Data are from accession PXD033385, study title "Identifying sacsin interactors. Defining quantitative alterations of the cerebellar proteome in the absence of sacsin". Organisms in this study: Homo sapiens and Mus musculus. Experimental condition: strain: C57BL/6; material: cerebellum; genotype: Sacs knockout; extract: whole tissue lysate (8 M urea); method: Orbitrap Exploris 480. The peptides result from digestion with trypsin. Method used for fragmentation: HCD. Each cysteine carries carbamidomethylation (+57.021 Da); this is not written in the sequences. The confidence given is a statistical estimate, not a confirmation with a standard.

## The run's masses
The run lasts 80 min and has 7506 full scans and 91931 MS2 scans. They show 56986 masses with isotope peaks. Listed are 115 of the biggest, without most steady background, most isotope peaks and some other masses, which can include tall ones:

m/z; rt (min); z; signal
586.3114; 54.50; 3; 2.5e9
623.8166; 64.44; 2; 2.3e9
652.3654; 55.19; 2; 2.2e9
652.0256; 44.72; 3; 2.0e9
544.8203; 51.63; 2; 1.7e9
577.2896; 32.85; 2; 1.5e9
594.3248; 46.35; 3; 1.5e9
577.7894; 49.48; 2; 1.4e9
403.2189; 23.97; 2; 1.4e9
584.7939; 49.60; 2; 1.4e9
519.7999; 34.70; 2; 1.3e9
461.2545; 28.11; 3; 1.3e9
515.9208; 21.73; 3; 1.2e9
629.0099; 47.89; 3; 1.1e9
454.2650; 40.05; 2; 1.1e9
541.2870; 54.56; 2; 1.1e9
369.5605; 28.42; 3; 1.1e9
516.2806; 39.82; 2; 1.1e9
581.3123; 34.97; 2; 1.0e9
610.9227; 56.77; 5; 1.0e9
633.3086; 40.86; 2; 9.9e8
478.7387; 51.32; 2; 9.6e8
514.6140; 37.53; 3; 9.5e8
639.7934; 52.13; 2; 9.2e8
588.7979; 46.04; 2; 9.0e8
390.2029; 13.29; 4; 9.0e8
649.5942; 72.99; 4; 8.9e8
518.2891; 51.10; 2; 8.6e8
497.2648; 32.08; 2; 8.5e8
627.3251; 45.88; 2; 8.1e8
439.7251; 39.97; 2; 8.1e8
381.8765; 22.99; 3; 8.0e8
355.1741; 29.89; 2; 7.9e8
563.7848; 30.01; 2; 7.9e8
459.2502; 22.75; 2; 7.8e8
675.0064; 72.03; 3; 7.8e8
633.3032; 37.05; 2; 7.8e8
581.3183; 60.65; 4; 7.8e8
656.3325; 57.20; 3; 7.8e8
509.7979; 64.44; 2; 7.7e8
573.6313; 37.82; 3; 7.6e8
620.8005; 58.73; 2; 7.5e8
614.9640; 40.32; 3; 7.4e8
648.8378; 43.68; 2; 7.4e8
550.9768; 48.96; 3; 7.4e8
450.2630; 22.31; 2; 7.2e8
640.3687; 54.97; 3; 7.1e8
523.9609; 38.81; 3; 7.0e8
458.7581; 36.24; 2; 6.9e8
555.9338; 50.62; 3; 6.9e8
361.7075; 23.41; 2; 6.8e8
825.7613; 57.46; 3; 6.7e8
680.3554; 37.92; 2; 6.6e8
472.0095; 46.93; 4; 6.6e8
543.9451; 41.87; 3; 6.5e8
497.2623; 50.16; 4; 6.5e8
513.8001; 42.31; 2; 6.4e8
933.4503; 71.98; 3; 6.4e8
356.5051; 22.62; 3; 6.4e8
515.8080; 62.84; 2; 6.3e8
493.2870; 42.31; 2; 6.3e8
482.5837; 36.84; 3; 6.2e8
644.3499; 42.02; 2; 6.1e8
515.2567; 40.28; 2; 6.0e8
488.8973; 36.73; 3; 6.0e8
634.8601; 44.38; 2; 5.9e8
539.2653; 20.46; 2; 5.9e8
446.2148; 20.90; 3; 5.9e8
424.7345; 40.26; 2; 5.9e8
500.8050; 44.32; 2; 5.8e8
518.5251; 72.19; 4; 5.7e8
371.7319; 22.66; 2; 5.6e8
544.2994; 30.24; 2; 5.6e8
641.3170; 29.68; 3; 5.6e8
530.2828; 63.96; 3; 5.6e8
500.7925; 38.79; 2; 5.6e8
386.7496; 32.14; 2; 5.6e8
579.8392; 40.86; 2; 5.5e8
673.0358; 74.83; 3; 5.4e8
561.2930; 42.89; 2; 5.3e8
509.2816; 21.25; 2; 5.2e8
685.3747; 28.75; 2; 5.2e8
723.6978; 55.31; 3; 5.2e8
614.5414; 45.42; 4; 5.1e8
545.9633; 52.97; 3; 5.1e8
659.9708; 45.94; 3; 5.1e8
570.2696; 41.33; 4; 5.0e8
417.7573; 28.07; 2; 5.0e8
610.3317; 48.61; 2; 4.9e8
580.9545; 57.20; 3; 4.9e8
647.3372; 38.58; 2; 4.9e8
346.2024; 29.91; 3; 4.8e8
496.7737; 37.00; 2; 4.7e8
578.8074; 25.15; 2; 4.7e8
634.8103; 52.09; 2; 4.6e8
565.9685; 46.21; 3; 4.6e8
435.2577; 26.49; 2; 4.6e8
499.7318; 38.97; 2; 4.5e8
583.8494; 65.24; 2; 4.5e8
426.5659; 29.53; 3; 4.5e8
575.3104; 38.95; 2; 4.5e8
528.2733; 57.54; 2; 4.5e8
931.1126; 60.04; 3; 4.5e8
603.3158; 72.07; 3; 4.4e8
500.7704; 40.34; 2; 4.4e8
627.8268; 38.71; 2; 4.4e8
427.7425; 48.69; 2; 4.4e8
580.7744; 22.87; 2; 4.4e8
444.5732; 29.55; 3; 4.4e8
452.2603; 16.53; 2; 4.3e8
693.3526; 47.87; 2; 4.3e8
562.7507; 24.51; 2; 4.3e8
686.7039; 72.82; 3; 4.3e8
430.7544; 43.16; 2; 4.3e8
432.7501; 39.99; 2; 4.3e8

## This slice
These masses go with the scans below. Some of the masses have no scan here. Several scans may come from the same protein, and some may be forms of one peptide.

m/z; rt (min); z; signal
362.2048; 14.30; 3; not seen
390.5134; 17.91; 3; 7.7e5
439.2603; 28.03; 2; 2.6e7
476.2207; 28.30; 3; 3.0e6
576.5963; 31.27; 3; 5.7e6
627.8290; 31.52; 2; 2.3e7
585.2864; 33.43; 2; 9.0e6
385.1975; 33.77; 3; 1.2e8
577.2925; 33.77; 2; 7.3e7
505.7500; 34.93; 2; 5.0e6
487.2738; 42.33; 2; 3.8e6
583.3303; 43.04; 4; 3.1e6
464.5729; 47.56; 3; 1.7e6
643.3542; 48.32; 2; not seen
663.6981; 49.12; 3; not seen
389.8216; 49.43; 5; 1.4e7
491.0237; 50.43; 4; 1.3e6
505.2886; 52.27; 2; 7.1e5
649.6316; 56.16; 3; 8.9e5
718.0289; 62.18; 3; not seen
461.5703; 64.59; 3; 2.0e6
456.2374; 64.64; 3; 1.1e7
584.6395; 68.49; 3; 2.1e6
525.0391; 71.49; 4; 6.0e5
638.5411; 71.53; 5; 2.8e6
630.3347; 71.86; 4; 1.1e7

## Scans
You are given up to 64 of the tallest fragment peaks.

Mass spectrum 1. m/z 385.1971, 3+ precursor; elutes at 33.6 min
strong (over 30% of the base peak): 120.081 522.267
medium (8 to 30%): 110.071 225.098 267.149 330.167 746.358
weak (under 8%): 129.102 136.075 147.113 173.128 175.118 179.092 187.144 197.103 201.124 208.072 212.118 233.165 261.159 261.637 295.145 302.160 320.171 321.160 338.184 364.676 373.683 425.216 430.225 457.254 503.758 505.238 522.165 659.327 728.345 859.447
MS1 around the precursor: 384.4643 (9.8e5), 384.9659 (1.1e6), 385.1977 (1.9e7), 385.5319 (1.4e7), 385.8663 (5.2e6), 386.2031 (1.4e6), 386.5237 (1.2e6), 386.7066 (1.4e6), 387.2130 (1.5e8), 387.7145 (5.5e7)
Leading candidate: FFLSHPSYR
Estimated confidence: near certain
Other possibilities: none
Protein: Dynamin-1 (Dnm1, P39053)
Fragment ions: 175.12 (y1), 338.18 (y2), 425.22 (y3), 522.27 (y4), 261.64 (y4²⁺), 659.33 (y5), 330.17 (y5²⁺), 746.36 (y6), 373.68 (y6²⁺), 859.45 (y7), 430.23 (y7²⁺), 503.76 (y8²⁺), 295.15 (b2), 320.17 (y2-H2O), 321.16 (y2-NH3), 505.24 (y4-NH3), 728.35 (y6-H2O), 364.68 (y6-H2O²⁺), 267.15 (a2), 173.13 (internal-LS-CO), 197.10 (internal-SH-CO), 201.12 (internal-LS), 225.10 (internal-SH), 233.17 (internal-FL-CO), 261.16 (internal-FL), 110.07 (immonium H), 120.08 (immonium F), 136.08 (immonium Y)

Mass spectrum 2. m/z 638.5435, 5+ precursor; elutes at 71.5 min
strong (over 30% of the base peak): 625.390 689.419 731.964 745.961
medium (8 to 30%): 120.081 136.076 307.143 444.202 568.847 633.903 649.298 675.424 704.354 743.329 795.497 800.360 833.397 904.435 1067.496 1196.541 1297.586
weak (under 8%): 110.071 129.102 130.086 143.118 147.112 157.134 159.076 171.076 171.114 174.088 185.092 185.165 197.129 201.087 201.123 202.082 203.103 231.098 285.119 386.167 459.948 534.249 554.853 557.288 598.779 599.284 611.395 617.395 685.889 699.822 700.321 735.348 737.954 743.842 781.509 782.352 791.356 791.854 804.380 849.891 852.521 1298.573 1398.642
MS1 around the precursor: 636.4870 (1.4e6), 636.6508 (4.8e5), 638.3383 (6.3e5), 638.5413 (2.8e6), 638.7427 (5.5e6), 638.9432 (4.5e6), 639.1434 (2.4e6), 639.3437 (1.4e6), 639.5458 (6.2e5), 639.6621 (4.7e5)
Leading candidate: GSGIVTRRPLVLQLVNSTTEYAEFLHCK
Estimated confidence: near certain
Other possibilities: none
Protein: Dynamin-1 (Dnm1, P39053)
Fragment ions: 147.11 (y1), 307.14 (y2), 444.20 (y3), 557.29 (y4), 704.35 (y5), 833.40 (y6), 904.44 (y7), 1067.50 (y8), 534.25 (y8²⁺), 1196.54 (y9), 598.78 (y9²⁺), 1297.59 (y10), 649.30 (y10²⁺), 1398.64 (y11), 699.82 (y11²⁺), 743.33 (y12²⁺), 800.36 (y13²⁺), 849.89 (y14²⁺), 202.08 (b3), 568.85 (b11²⁺), 625.39 (b12²⁺), 689.42 (b13²⁺), 459.95 (b13³⁺), 745.96 (b14²⁺), 795.50 (b15²⁺), 852.52 (b16²⁺), 129.10 (y1-H2O), 130.09 (y1-NH3), 791.36 (y13-H2O²⁺), 791.85 (y13-NH3²⁺), 174.09 (a3), 143.12 (internal-GI-CO), 171.11 (internal-GI), 185.09 (internal-TT-H2O), 201.09 (internal-AE), 201.12 (internal-VT), 203.10 (internal-TT), 231.10 (internal-TE), 110.07 (immonium H), 120.08 (immonium F), 136.08 (immonium Y), 599.28 (y9²⁺ M+1), 700.32 (y11²⁺ M+1)

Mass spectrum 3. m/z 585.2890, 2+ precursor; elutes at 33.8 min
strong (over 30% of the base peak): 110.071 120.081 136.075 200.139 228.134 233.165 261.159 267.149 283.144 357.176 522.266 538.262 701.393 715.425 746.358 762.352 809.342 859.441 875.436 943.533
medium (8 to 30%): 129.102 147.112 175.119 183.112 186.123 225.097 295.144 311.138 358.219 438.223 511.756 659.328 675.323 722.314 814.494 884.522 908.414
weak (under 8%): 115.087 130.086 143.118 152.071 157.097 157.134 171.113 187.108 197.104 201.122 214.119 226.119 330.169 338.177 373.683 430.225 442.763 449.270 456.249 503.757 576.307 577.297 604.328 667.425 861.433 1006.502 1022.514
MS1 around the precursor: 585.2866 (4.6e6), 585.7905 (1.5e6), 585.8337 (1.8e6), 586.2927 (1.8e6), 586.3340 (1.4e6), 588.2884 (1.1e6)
Leading candidate: not identified

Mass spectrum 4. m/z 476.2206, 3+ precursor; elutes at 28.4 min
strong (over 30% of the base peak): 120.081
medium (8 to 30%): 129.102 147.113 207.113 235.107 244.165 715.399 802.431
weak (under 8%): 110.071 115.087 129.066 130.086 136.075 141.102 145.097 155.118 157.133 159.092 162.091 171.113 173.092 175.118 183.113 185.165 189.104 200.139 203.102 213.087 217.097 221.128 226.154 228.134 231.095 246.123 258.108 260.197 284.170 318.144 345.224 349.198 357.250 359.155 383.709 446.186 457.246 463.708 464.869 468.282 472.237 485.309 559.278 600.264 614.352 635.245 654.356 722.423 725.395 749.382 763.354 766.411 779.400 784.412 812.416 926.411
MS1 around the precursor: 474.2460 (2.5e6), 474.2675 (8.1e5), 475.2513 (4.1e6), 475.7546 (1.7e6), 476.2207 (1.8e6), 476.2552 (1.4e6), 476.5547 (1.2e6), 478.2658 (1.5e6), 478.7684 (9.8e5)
Leading candidate: NLSWYKDDEEK
Estimated confidence: very likely
Other possibilities: none
Protein: Dynamin-1 (Dnm1, P39053)
Fragment ions: 147.11 (y1), 203.10 (y3²⁺), 635.25 (y5), 763.35 (y6), 926.41 (y7), 463.71 (y7²⁺), 600.26 (y9²⁺), 228.13 (b2), 129.10 (y1-H2O), 130.09 (y1-NH3), 200.14 (a2), 136.08 (immonium Y), 159.09 (immonium W)

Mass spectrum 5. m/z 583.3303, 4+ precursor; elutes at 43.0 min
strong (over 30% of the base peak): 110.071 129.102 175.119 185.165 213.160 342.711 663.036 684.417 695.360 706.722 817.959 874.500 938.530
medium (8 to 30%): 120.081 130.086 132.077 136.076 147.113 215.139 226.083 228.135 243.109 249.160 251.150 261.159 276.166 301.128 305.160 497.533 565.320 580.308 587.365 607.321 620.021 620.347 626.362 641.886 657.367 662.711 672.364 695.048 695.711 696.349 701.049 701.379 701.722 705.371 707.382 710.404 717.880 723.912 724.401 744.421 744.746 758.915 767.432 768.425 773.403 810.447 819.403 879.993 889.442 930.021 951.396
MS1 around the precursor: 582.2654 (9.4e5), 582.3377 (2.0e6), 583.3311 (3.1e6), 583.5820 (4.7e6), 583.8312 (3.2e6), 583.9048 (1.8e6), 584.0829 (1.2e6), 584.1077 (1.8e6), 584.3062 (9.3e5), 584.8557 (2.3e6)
Leading candidate: VLNQQLTNHIRDTLPGLRNK
Estimated confidence: near certain
Other possibilities: none
Protein: Dynamin-1 (Dnm1, P39053)
Fragment ions: 147.11 (y1), 261.16 (y2), 587.37 (y5), 684.42 (y6), 342.71 (y6²⁺), 641.89 (y11²⁺), 710.40 (y12²⁺), 767.43 (y13²⁺), 817.96 (y14²⁺), 874.50 (y15²⁺), 938.53 (y16²⁺), 706.72 (y18³⁺), 744.42 (y19³⁺), 213.16 (b2), 129.10 (y1-H2O), 130.09 (y1-NH3), 758.92 (y13-NH3²⁺), 930.02 (y16-NH3²⁺), 185.17 (a2), 215.14 (internal-LT), 228.14 (internal-LN), 243.11 (internal-NQ), 251.15 (internal-HI), 110.07 (immonium H)

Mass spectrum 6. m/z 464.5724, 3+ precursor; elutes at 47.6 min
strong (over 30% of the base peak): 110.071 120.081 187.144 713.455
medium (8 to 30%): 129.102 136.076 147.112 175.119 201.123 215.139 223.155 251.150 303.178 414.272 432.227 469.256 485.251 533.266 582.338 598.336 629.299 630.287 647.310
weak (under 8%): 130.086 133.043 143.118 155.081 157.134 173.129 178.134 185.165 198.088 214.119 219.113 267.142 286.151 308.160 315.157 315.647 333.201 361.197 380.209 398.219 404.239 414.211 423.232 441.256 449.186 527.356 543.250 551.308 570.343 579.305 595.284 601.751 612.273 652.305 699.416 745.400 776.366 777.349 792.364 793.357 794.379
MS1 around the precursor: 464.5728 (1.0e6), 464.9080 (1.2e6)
Leading candidate: not identified

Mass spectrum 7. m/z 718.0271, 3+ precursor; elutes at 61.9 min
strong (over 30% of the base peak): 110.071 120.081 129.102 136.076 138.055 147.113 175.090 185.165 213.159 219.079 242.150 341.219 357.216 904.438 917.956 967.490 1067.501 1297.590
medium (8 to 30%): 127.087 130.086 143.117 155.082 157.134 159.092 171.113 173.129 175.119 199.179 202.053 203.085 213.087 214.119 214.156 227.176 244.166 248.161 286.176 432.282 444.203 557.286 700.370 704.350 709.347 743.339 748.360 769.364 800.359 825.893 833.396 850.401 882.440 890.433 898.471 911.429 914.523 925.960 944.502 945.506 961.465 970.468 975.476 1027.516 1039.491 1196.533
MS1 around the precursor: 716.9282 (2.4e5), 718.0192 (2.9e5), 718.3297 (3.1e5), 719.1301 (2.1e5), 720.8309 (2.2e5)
Relative to scan 2, the neutral mass is about 1036.62 Da lighter. Recurring here: scan 2's y5, y6, y7, y8, y9, y10, y12²⁺ and y13²⁺.
Leading candidate: VLQLVNSTTEYAEFLHCK
Estimated confidence: near certain
Other possibilities: none
Protein: Dynamin-1 (Dnm1, P39053)
Fragment ions: 147.11 (y1), 444.20 (y3), 557.29 (y4), 704.35 (y5), 833.40 (y6), 904.44 (y7), 1067.50 (y8), 1196.53 (y9), 1297.59 (y10), 743.34 (y12²⁺), 800.36 (y13²⁺), 970.47 (y16²⁺), 213.16 (b2), 341.22 (b3), 129.10 (y1-H2O), 130.09 (y1-NH3), 961.47 (y16-H2O²⁺), 185.17 (a2), 214.12 (internal-VN), 214.16 (internal-LQ-CO), 242.15 (internal-LQ), 110.07 (immonium H), 120.08 (immonium F), 136.08 (immonium Y)

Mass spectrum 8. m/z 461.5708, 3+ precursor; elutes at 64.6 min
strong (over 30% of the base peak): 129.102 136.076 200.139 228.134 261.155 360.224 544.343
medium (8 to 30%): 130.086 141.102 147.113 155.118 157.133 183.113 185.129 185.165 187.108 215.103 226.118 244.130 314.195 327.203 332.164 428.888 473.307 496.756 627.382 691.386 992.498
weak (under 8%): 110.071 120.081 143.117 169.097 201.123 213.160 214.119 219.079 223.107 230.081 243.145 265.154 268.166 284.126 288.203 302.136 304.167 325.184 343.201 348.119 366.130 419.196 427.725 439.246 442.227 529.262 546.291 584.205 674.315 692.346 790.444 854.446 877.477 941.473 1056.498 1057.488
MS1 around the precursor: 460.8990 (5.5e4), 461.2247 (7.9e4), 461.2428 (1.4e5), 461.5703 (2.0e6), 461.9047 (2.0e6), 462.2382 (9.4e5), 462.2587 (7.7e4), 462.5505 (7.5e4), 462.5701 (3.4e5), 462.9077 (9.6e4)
Leading candidate: NLVDSYM[Oxidation]AIVNK
Estimated confidence: near certain
Other possibilities: none
Protein: Dynamin-1 (Dnm1, P39053) (or a close relative)
Fragment ions: 147.11 (y1), 261.16 (y2), 360.22 (y3), 473.31 (y4), 544.34 (y5), 691.39 (y6), 854.45 (y7), 427.73 (y7²⁺), 941.47 (y8), 1056.50 (y9), 228.13 (b2), 327.20 (b3), 442.23 (b4), 529.26 (b5), 129.10 (y1-H2O), 130.09 (y1-NH3), 243.15 (y2-H2O), 244.13 (y2-NH3), 343.20 (y3-NH3), 627.38 (y6-CH4SO), 790.44 (y7-CH4SO), 877.48 (y8-CH4SO), 992.50 (y9-CH4SO), 674.32 (b6-H2O), 200.14 (a2), 157.13 (internal-AI-CO), 185.13 (internal-AI), 185.17 (internal-LV-CO), 187.11 (internal-VD-CO), 213.16 (internal-LV), 214.12 (internal-VN), 215.10 (internal-VD), 219.08 (internal-M[Oxidation]A), 284.13 (internal-VDS-H2O), 302.14 (internal-VDS), 332.16 (internal-M[Oxidation]AI), 348.12 (internal-DSY-H2O), 366.13 (internal-DSY), 136.08 (immonium Y)

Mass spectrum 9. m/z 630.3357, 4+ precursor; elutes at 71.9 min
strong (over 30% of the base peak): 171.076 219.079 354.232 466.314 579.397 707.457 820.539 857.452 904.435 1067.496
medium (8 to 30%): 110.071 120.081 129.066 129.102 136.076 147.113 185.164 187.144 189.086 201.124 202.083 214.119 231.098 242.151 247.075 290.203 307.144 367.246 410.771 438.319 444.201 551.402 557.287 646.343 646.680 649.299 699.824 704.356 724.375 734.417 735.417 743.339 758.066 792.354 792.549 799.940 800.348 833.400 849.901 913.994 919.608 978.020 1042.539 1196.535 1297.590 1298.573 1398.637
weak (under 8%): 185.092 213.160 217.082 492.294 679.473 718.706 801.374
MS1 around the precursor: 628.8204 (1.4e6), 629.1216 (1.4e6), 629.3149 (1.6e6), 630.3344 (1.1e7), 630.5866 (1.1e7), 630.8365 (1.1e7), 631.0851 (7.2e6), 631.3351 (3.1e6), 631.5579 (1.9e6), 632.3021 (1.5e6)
Compared with scan 7, the neutral mass is about 366.25 Da heavier. Shared peaks include scan 7's y4, y5, y6, y7, y8, y9, y10 and y12²⁺. Shifted by that mass: that scan's b3 to 707.46 (b6 here).
Leading candidate: RPLVLQLVNSTTEYAEFLHCK
Estimated confidence: near certain
Other possibilities: none
Protein: Dynamin-1 (Dnm1, P39053)
Fragment ions: 147.11 (y1), 307.14 (y2), 444.20 (y3), 557.29 (y4), 704.36 (y5), 833.40 (y6), 904.44 (y7), 1067.50 (y8), 1196.54 (y9), 1297.59 (y10), 649.30 (y10²⁺), 1398.64 (y11), 699.82 (y11²⁺), 743.34 (y12²⁺), 849.90 (y14²⁺), 367.25 (b3), 466.31 (b4), 579.40 (b5), 290.20 (b5²⁺), 707.46 (b6), 354.23 (b6²⁺), 820.54 (b7), 410.77 (b7²⁺), 919.61 (b8), 129.10 (y1-H2O), 438.32 (a4), 551.40 (a5), 792.55 (a7), 171.08 (internal-ST-H2O), 185.16 (internal-LV-CO), 189.09 (internal-ST), 202.08 (internal-NS), 213.16 (internal-LV), 214.12 (internal-VN), 231.10 (internal-TE), 242.15 (internal-LQ), 110.07 (immonium H), 120.08 (immonium F), 136.08 (immonium Y)

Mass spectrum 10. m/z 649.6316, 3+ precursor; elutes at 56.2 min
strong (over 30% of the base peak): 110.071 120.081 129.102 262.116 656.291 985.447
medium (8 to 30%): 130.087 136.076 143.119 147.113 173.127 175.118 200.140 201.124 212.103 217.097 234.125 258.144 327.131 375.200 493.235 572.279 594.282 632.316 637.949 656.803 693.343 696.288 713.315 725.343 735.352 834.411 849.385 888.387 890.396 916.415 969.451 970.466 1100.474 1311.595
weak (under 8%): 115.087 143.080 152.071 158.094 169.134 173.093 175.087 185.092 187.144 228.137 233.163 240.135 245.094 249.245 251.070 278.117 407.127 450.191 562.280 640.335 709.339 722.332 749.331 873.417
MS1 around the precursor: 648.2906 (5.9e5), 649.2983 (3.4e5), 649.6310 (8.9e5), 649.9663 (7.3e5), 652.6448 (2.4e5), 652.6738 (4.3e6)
Leading candidate: FNFLNPNDPYH[Oxidation]AYYR
Estimated confidence: toss-up
Other possibilities: FNFLNPNDP[Oxidation]YHAYYR (long shot)
Localization is not certain.
Protein: Splicing factor 3A subunit 1 (Sf3a1, Q8K4Z5), if the peptide is right
Fragment ions, taking the likeliest candidate: 175.12 (y1), 572.28 (y4), 725.34 (y5), 888.39 (y6), 985.45 (y7), 493.24 (y7²⁺), 1100.47 (y8), 1311.60 (y10), 656.29 (y10²⁺), 713.32 (y11²⁺), 262.12 (b2), 158.09 (y1-NH3), 245.09 (b2-NH3), 234.13 (a2), 212.10 (internal-NP), 327.13 (internal-YY), 375.20 (internal-NFL), 110.07 (immonium H), 120.08 (immonium F), 136.08 (immonium Y)

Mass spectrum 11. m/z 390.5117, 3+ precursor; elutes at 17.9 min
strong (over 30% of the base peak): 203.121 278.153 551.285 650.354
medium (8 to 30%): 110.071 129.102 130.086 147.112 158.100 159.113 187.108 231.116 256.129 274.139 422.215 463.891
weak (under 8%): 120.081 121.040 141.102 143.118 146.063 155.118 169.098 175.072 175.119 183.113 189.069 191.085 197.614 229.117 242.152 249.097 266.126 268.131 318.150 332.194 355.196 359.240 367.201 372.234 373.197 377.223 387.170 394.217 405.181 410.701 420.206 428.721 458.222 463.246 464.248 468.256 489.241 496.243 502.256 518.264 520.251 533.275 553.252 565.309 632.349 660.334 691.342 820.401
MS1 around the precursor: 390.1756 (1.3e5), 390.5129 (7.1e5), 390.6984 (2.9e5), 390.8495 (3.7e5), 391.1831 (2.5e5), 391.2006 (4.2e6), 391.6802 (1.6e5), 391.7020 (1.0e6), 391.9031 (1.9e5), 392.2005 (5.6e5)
Leading candidate: no reliable match
Seems to contain ions of: MVSSVMK, 2+, precursor 391.20. Ions: 147.11 (y1), 231.12 (b2), 278.15 (y2), 318.15 (b3), 377.22 (y3), 405.18 (b4), 551.29 (y5), 650.35 (y6)

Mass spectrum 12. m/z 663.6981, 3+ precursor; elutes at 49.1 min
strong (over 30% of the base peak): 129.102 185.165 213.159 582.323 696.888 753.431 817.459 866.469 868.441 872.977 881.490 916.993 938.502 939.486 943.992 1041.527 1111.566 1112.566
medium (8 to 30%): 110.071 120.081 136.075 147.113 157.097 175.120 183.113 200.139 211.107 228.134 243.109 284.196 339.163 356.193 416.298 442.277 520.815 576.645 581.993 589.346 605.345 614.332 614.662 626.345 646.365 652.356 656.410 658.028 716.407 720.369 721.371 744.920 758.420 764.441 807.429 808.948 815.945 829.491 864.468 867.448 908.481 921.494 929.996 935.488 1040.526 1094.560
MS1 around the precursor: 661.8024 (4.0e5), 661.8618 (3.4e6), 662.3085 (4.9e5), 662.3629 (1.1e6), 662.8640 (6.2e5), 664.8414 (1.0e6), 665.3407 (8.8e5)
Leading candidate: LNQQLTNHIRDTLPGLR
Estimated confidence: very likely
Other possibilities: none
Protein: Dynamin-1 (Dnm1, P39053)
Fragment ions: 175.12 (y1), 442.28 (y4), 656.41 (y6), 520.82 (y9²⁺), 589.35 (y10²⁺), 646.37 (y11²⁺), 696.89 (y12²⁺), 753.43 (y13²⁺), 817.46 (y14²⁺), 881.49 (y15²⁺), 938.50 (y16²⁺), 228.13 (b2), 356.19 (b3), 744.92 (y13-NH3²⁺), 808.95 (y14-NH3²⁺), 872.98 (y15-NH3²⁺), 930.00 (y16-NH3²⁺), 211.11 (b2-NH3), 339.16 (b3-NH3), 200.14 (a2), 658.03 (precursor-NH3³⁺), 243.11 (internal-NQ), 110.07 (immonium H)

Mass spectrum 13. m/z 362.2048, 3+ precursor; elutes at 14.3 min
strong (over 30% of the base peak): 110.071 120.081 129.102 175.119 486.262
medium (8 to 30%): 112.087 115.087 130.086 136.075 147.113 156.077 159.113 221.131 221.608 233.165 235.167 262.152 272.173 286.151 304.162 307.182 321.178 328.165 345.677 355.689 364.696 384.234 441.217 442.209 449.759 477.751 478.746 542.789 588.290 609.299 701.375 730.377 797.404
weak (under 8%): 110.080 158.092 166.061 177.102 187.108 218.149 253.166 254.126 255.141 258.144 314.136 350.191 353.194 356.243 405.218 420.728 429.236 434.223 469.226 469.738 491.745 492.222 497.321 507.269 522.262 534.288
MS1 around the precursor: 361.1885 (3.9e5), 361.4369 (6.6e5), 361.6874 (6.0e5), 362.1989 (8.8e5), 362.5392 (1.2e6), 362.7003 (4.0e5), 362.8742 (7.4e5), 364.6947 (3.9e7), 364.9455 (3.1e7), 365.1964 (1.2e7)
Leading candidate: INRIFHER
Estimated confidence: near certain
Other possibilities: none
Protein: Dynamin-1 (Dnm1, P39053) (or a close relative)
Fragment ions: 175.12 (y1), 304.16 (y2), 441.22 (y3), 588.29 (y4), 701.38 (y5), 429.24 (y6²⁺), 486.26 (y7²⁺), 384.23 (b3), 497.32 (b4), 158.09 (y1-NH3), 286.15 (y2-H2O), 420.73 (y6-NH3²⁺), 477.75 (y7-NH3²⁺), 356.24 (a3), 110.07 (immonium H), 112.09 (immonium R-NH3), 120.08 (immonium F)

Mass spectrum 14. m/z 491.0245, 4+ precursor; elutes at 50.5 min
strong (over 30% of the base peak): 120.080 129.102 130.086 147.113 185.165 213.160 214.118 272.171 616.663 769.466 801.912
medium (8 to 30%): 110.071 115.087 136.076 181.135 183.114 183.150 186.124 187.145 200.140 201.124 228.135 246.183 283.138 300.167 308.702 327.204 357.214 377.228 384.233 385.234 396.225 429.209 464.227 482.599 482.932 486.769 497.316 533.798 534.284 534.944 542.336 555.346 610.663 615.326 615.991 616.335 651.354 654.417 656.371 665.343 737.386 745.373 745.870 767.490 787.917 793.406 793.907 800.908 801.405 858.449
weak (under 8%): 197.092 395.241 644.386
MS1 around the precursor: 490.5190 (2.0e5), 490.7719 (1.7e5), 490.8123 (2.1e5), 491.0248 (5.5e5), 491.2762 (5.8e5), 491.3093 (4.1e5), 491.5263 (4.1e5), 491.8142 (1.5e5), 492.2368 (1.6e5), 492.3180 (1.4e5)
Leading candidate: INRIFHERFP[Oxidation]FELVK
Estimated confidence: long shot
Other possibilities: INRIFHERFP[Oxidation]FEIVK (long shot); INRIFH[Oxidation]ERFPFELVK (long shot)
Protein: Dynamin-1 (Dnm1, P39053) (or a close relative), if the peptide is right
Fragment ions, taking the likeliest candidate: 147.11 (y1), 246.18 (y2), 616.66 (y14³⁺), 228.14 (b2), 384.23 (b3), 497.32 (b4), 644.39 (b5), 533.80 (b8²⁺), 737.39 (b11²⁺), 801.91 (b12²⁺), 534.94 (b12³⁺), 858.45 (b13²⁺), 129.10 (y1-H2O), 130.09 (y1-NH3), 793.41 (b12-NH3²⁺), 200.14 (a2), 486.77 (precursor-NH3⁴⁺), 110.07 (immonium H), 120.08 (immonium F), 793.91 (b12-NH3²⁺ M+1)

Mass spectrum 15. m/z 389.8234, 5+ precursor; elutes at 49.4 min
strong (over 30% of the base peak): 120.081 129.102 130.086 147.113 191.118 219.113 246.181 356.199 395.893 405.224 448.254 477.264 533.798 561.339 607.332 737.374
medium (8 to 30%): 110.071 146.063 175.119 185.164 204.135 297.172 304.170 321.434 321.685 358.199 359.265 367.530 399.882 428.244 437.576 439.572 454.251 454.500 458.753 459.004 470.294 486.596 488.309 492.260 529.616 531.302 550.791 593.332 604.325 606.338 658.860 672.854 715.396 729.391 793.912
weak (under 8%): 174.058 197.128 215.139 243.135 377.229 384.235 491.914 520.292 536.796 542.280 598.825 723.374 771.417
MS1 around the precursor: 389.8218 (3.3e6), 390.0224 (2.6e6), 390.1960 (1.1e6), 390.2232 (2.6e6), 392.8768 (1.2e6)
Leading candidate: INRIFHERFPFELVK
Estimated confidence: toss-up
Other possibilities: INRIFHERFPFEIVK (toss-up)
Mass alone cannot separate the I and L versions.
Protein: Dynamin-1 (Dnm1, P39053) (or a close relative)
Fragment ions, taking the likeliest candidate: 147.11 (y1), 246.18 (y2), 359.27 (y3), 488.31 (y4), 384.24 (b3), 304.17 (b7³⁺), 533.80 (b8²⁺), 356.20 (b8³⁺), 607.33 (b9²⁺), 405.22 (b9³⁺), 437.58 (b10³⁺), 729.39 (b11²⁺), 486.60 (b11³⁺), 793.91 (b12²⁺), 529.62 (b12³⁺), 129.10 (y1-H2O), 130.09 (y1-NH3), 470.29 (y4-H2O), 715.40 (y6-NH3), 598.83 (b9-NH3²⁺), 215.14 (internal-EL-CO), 243.14 (internal-EL), 531.30 (internal-NRIF), 110.07 (immonium H), 120.08 (immonium F)

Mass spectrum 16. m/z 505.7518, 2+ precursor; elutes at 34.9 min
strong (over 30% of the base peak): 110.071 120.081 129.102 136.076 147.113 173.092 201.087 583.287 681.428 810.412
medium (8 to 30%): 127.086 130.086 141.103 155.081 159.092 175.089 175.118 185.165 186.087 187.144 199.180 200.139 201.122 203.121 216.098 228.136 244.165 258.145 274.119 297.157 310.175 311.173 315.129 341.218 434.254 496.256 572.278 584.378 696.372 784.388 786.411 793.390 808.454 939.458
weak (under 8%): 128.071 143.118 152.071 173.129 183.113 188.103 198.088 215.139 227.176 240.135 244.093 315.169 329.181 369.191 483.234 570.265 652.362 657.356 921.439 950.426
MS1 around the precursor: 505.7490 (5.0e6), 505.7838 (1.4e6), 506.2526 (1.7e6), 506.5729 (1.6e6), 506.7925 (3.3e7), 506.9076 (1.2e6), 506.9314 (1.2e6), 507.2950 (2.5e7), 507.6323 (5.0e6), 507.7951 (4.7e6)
Leading candidate: AENLSWYK
Estimated confidence: near certain
Other possibilities: none
Protein: Dynamin-1 (Dnm1, P39053)
Fragment ions: 147.11 (y1), 310.18 (y2), 496.26 (y3), 583.29 (y4), 696.37 (y5), 810.41 (y6), 939.46 (y7), 201.09 (b2), 315.13 (b3), 129.10 (y1-H2O), 130.09 (y1-NH3), 793.39 (y6-NH3), 921.44 (y7-H2O), 173.09 (a2), 173.13 (internal-LS-CO), 183.11 (internal-LS-H2O), 200.14 (internal-NL-CO), 201.12 (internal-LS), 216.10 (internal-EN-CO), 228.14 (internal-NL), 244.09 (internal-EN), 274.12 (internal-SW), 297.16 (internal-NLS-H2O), 315.17 (internal-NLS), 136.08 (immonium Y), 159.09 (immonium W)

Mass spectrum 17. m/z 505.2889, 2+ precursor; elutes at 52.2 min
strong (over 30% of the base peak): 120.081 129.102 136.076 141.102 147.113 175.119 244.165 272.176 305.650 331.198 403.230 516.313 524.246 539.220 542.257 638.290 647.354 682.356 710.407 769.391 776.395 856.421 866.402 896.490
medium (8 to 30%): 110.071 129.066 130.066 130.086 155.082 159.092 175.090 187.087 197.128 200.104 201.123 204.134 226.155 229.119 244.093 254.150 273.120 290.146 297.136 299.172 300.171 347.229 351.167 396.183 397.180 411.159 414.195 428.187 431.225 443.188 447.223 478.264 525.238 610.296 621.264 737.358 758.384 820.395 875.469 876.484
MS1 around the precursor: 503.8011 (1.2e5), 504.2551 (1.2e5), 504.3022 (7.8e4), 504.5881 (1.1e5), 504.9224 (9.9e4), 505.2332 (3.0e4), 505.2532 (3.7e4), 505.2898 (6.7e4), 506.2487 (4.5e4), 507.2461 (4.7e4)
Leading candidate: LWSYLTVK
Estimated confidence: very likely
Other possibilities: none
Protein: Inter-alpha-trypsin inhibitor heavy chain H5 (Itih5, Q8BJD1)
Fragment ions: 147.11 (y1), 347.23 (y3), 710.41 (y6), 896.49 (y7), 300.17 (b2), 129.10 (y1-H2O), 130.09 (y1-NH3), 272.18 (a2), 136.08 (immonium Y), 159.09 (immonium W)
Another precursor seems to contribute: QAVDQISSGFFSPK, 3+, precursor 504.26. Ions: 200.10 (b2), 244.17 (y2), 299.17 (b3), 331.20 (y3), 414.20 (b4), 478.26 (y4), 542.26 (b5), 682.36 (y6), 769.39 (y7), 856.42 (y8)

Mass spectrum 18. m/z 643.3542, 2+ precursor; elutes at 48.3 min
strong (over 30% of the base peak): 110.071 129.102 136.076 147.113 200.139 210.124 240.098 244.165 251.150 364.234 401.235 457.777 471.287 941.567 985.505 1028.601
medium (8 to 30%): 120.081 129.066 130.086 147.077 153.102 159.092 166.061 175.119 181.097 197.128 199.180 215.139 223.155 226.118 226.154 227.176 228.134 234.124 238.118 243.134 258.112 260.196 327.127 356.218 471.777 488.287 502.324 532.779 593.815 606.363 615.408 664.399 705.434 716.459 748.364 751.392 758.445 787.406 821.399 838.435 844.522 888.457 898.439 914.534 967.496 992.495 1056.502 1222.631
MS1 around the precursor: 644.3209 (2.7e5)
Leading candidate: EQSPQTLLELK
Estimated confidence: near certain
Other possibilities: none
Protein: Protein phosphatase 1 regulatory inhibitor subunit 16B (Ppp1r16b, Q8VHQ3)
Fragment ions: 147.11 (y1), 260.20 (y2), 502.32 (y4), 615.41 (y5), 716.46 (y6), 844.52 (y7), 941.57 (y8), 471.29 (y8²⁺), 1028.60 (y9), 258.11 (b2), 129.10 (y1-H2O), 130.09 (y1-NH3), 240.10 (b2-H2O), 327.13 (b3-H2O), 356.22 (internal-LLE)

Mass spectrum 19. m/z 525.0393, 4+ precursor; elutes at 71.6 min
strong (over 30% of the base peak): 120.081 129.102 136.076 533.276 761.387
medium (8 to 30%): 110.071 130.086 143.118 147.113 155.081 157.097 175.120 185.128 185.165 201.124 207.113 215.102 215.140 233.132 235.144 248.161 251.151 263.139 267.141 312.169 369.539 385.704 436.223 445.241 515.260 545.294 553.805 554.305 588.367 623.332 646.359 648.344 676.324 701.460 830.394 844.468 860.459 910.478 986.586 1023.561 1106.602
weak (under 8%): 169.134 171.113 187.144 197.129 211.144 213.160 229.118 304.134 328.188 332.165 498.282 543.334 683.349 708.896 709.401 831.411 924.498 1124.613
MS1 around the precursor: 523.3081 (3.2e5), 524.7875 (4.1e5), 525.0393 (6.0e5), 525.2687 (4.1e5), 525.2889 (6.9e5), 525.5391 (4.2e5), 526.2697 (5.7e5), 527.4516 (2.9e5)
Leading candidate: VYSPHVLNLTLVDLPGMTK
Estimated confidence: near certain
Other possibilities: none
Protein: Dynamin-1 (Dnm1, P39053)
Fragment ions: 147.11 (y1), 248.16 (y2), 436.22 (y4), 533.28 (y5), 267.14 (y5²⁺), 646.36 (y6), 761.39 (y7), 860.46 (y8), 263.14 (b2), 683.35 (b6), 910.48 (b8), 1023.56 (b9), 1124.61 (b10), 129.10 (y1-H2O), 130.09 (y1-NH3), 515.26 (y5-H2O), 332.17 (b3-H2O), 1106.60 (b10-H2O), 553.81 (b10-H2O²⁺), 235.14 (a2), 155.08 (internal-PG), 185.17 (internal-VL-CO), 187.14 (internal-LT-CO), 197.13 (internal-LT-H2O), 201.12 (internal-DL-CO), 211.14 (internal-LP), 213.16 (internal-VL), 215.10 (internal-VD), 215.14 (internal-LT), 229.12 (internal-DL), 328.19 (internal-LVD), 110.07 (immonium H), 136.08 (immonium Y), 554.31 (b10-H2O²⁺ M+1)

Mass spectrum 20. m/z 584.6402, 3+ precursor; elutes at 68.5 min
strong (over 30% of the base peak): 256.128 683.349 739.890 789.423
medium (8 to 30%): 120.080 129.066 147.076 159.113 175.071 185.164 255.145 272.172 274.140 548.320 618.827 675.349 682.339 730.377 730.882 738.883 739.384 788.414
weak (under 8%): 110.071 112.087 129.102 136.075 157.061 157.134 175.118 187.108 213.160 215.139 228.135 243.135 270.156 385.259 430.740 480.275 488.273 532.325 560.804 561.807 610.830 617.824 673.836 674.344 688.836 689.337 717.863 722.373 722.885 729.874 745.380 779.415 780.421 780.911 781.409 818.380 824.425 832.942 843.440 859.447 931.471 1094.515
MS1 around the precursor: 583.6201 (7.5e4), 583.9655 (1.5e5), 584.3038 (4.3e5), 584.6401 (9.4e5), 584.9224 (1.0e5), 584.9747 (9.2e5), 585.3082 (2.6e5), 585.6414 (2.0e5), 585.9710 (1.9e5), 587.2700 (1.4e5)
Leading candidate: not identified

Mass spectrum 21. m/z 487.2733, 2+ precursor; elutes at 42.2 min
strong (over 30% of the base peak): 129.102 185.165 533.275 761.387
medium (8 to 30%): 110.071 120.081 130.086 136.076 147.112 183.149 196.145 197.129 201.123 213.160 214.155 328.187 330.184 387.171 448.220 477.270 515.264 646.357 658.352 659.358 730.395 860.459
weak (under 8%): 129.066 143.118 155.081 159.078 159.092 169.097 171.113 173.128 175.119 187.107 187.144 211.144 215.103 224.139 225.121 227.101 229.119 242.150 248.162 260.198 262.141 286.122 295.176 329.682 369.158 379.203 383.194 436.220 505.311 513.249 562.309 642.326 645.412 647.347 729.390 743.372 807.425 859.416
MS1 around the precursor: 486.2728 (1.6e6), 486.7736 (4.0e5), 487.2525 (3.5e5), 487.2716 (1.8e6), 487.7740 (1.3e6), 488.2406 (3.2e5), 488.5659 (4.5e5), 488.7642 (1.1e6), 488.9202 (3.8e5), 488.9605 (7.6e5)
Relative to scan 19, this peptide measures about 1123.60 Da lighter. The peaks in common include scan 19's y1, y2, y4, y5, y6, y7 and y8.
Leading candidate: LVDLPGMTK
Estimated confidence: near certain
Other possibilities: none
Protein: Dynamin-1 (Dnm1, P39053) (or a close relative)
Fragment ions: 147.11 (y1), 248.16 (y2), 379.20 (y3), 436.22 (y4), 533.28 (y5), 646.36 (y6), 761.39 (y7), 860.46 (y8), 213.16 (b2), 328.19 (b3), 129.10 (y1-H2O), 130.09 (y1-NH3), 515.26 (y5-H2O), 743.37 (y7-H2O), 185.17 (a2), 155.08 (internal-PG), 183.15 (internal-LP-CO), 187.11 (internal-VD-CO), 201.12 (internal-DL-CO), 211.14 (internal-LP), 215.10 (internal-VD), 229.12 (internal-DL), 286.12 (internal-PGM), 383.19 (internal-DLPG), 387.17 (internal-PGMT)

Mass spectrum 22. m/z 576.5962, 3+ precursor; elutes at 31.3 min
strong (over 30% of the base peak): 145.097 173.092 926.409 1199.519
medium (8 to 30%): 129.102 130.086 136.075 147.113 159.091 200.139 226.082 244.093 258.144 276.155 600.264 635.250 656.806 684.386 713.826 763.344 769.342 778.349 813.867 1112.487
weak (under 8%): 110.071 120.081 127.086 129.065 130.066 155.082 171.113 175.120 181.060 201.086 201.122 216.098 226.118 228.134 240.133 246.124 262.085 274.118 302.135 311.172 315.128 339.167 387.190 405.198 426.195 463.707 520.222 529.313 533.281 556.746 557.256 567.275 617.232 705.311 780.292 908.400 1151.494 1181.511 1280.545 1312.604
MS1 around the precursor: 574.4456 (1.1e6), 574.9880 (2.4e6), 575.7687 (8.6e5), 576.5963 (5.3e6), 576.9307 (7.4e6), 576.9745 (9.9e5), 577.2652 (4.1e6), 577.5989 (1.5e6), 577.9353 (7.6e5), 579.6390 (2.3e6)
Relative to scan 4, this peptide measures about 301.13 Da heavier. Shared peaks include scan 4's y1, y5, y6, y7, y7²⁺ and y9²⁺.
Leading candidate: TAENLSWYKDDEEK
Estimated confidence: near certain
Other possibilities: none
Protein: Dynamin-1 (Dnm1, P39053)
Fragment ions: 147.11 (y1), 276.16 (y2), 405.20 (y3), 520.22 (y4), 635.25 (y5), 763.34 (y6), 926.41 (y7), 463.71 (y7²⁺), 1112.49 (y8), 556.75 (y8²⁺), 1199.52 (y9), 600.26 (y9²⁺), 1312.60 (y10), 656.81 (y10²⁺), 713.83 (y11²⁺), 778.35 (y12²⁺), 813.87 (y13²⁺), 173.09 (b2), 302.14 (b3), 129.10 (y1-H2O), 130.09 (y1-NH3), 258.14 (y2-H2O), 130.07 (y2-NH3²⁺), 387.19 (y3-H2O), 908.40 (y7-H2O), 1181.51 (y9-H2O), 705.31 (y11-NH3²⁺), 769.34 (y12-H2O²⁺), 155.08 (b2-H2O), 145.10 (a2), 200.14 (internal-NL-CO), 201.09 (internal-AE), 201.12 (internal-LS), 216.10 (internal-EN-CO), 226.08 (internal-EN-H2O), 228.13 (internal-NL), 244.09 (internal-EN), 246.12 (internal-SW-CO), 274.12 (internal-SW), 315.13 (internal-AEN), 136.08 (immonium Y), 159.09 (immonium W)

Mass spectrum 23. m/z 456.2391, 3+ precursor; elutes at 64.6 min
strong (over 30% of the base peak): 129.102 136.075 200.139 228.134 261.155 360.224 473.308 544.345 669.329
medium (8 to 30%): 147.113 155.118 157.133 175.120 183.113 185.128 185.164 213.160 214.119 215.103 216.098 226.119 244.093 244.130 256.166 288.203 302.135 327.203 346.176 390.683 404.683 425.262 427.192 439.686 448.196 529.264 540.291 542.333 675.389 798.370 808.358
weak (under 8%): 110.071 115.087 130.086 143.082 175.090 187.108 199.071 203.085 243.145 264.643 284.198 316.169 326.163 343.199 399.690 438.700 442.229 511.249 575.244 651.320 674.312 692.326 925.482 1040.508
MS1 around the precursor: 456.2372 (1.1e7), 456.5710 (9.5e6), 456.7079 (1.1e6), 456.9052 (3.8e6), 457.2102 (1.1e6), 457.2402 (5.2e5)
Against scan 8, the neutral mass is about 16.00 Da lighter. Shared peaks include that scan's b3, b4, b5, y1, y2, y3, y4 and y5. Shifted by that mass: scan 8's y6 to 675.39, y8 to 925.48, y9 to 1040.51.
Leading candidate: NLVDSYMAIVNK
Estimated confidence: near certain
Other possibilities: none
Protein: Dynamin-1 (Dnm1, P39053) (or a close relative)
Fragment ions: 147.11 (y1), 261.16 (y2), 360.22 (y3), 473.31 (y4), 544.35 (y5), 675.39 (y6), 925.48 (y8), 1040.51 (y9), 228.13 (b2), 327.20 (b3), 442.23 (b4), 529.26 (b5), 692.33 (b6), 129.10 (y1-H2O), 130.09 (y1-NH3), 243.15 (y2-H2O), 244.13 (y2-NH3), 343.20 (y3-NH3), 511.25 (b5-H2O), 674.31 (b6-H2O), 200.14 (a2), 157.13 (internal-AI-CO), 175.09 (internal-MA-CO), 185.13 (internal-AI), 185.16 (internal-LV-CO), 187.11 (internal-VD-CO), 203.09 (internal-MA), 213.16 (internal-LV), 214.12 (internal-VN), 215.10 (internal-VD), 284.20 (internal-AIV), 302.14 (internal-VDS), 316.17 (internal-MAI), 136.08 (immonium Y)

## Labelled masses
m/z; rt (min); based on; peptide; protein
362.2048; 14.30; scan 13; INRIFHER; Dnm1 (or a close relative)
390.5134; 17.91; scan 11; unknown; -
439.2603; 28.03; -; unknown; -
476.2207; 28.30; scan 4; NLSWYKDDEEK; Dnm1
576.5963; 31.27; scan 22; TAENLSWYKDDEEK; Dnm1
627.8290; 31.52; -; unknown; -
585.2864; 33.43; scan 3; unknown; -
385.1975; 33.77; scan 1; FFLSHPSYR; Dnm1
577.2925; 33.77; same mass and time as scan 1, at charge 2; FFLSHPSYR; Dnm1
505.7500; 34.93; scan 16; AENLSWYK; Dnm1
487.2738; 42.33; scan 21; LVDLPGMTK; Dnm1 (or a close relative)
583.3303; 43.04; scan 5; VLNQQLTNHIRDTLPGLRNK; Dnm1
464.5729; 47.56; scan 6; unknown; -
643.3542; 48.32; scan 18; EQSPQTLLELK; Ppp1r16b
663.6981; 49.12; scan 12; LNQQLTNHIRDTLPGLR; Dnm1
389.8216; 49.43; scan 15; INRIFHERFPFELVK (I or L uncertain); Dnm1 (or a close relative)
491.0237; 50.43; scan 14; INRIFHERFP[Oxidation]FELVK (only a guess); Dnm1 (or a close relative), if the peptide is right
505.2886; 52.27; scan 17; LWSYLTVK; Itih5
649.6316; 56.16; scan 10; FNFLNPNDPYH[Oxidation]AYYR (uncertain); Sf3a1, if the peptide is right
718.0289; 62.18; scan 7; VLQLVNSTTEYAEFLHCK; Dnm1
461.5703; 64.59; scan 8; NLVDSYM[Oxidation]AIVNK; Dnm1 (or a close relative)
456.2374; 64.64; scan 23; NLVDSYMAIVNK; Dnm1 (or a close relative)
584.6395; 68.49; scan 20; unknown; -
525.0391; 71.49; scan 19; VYSPHVLNLTLVDLPGMTK; Dnm1
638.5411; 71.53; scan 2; GSGIVTRRPLVLQLVNSTTEYAEFLHCK; Dnm1
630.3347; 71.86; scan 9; RPLVLQLVNSTTEYAEFLHCK; Dnm1

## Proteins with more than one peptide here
- Scans 1, 2, 4, 5, 7, 8, 9, 12, 13, 15, 16, 19, 21, 22 and 23: 14 peptides of Dynamin-1 (Dnm1, P39053). These scans cover residues 60-87, 124-142, 258-266, 280-299, 362-376, 546-559 and 664-675 of its 867 residues. 4 of the peptides could also come from a close relative. Scan 14 may belong here too.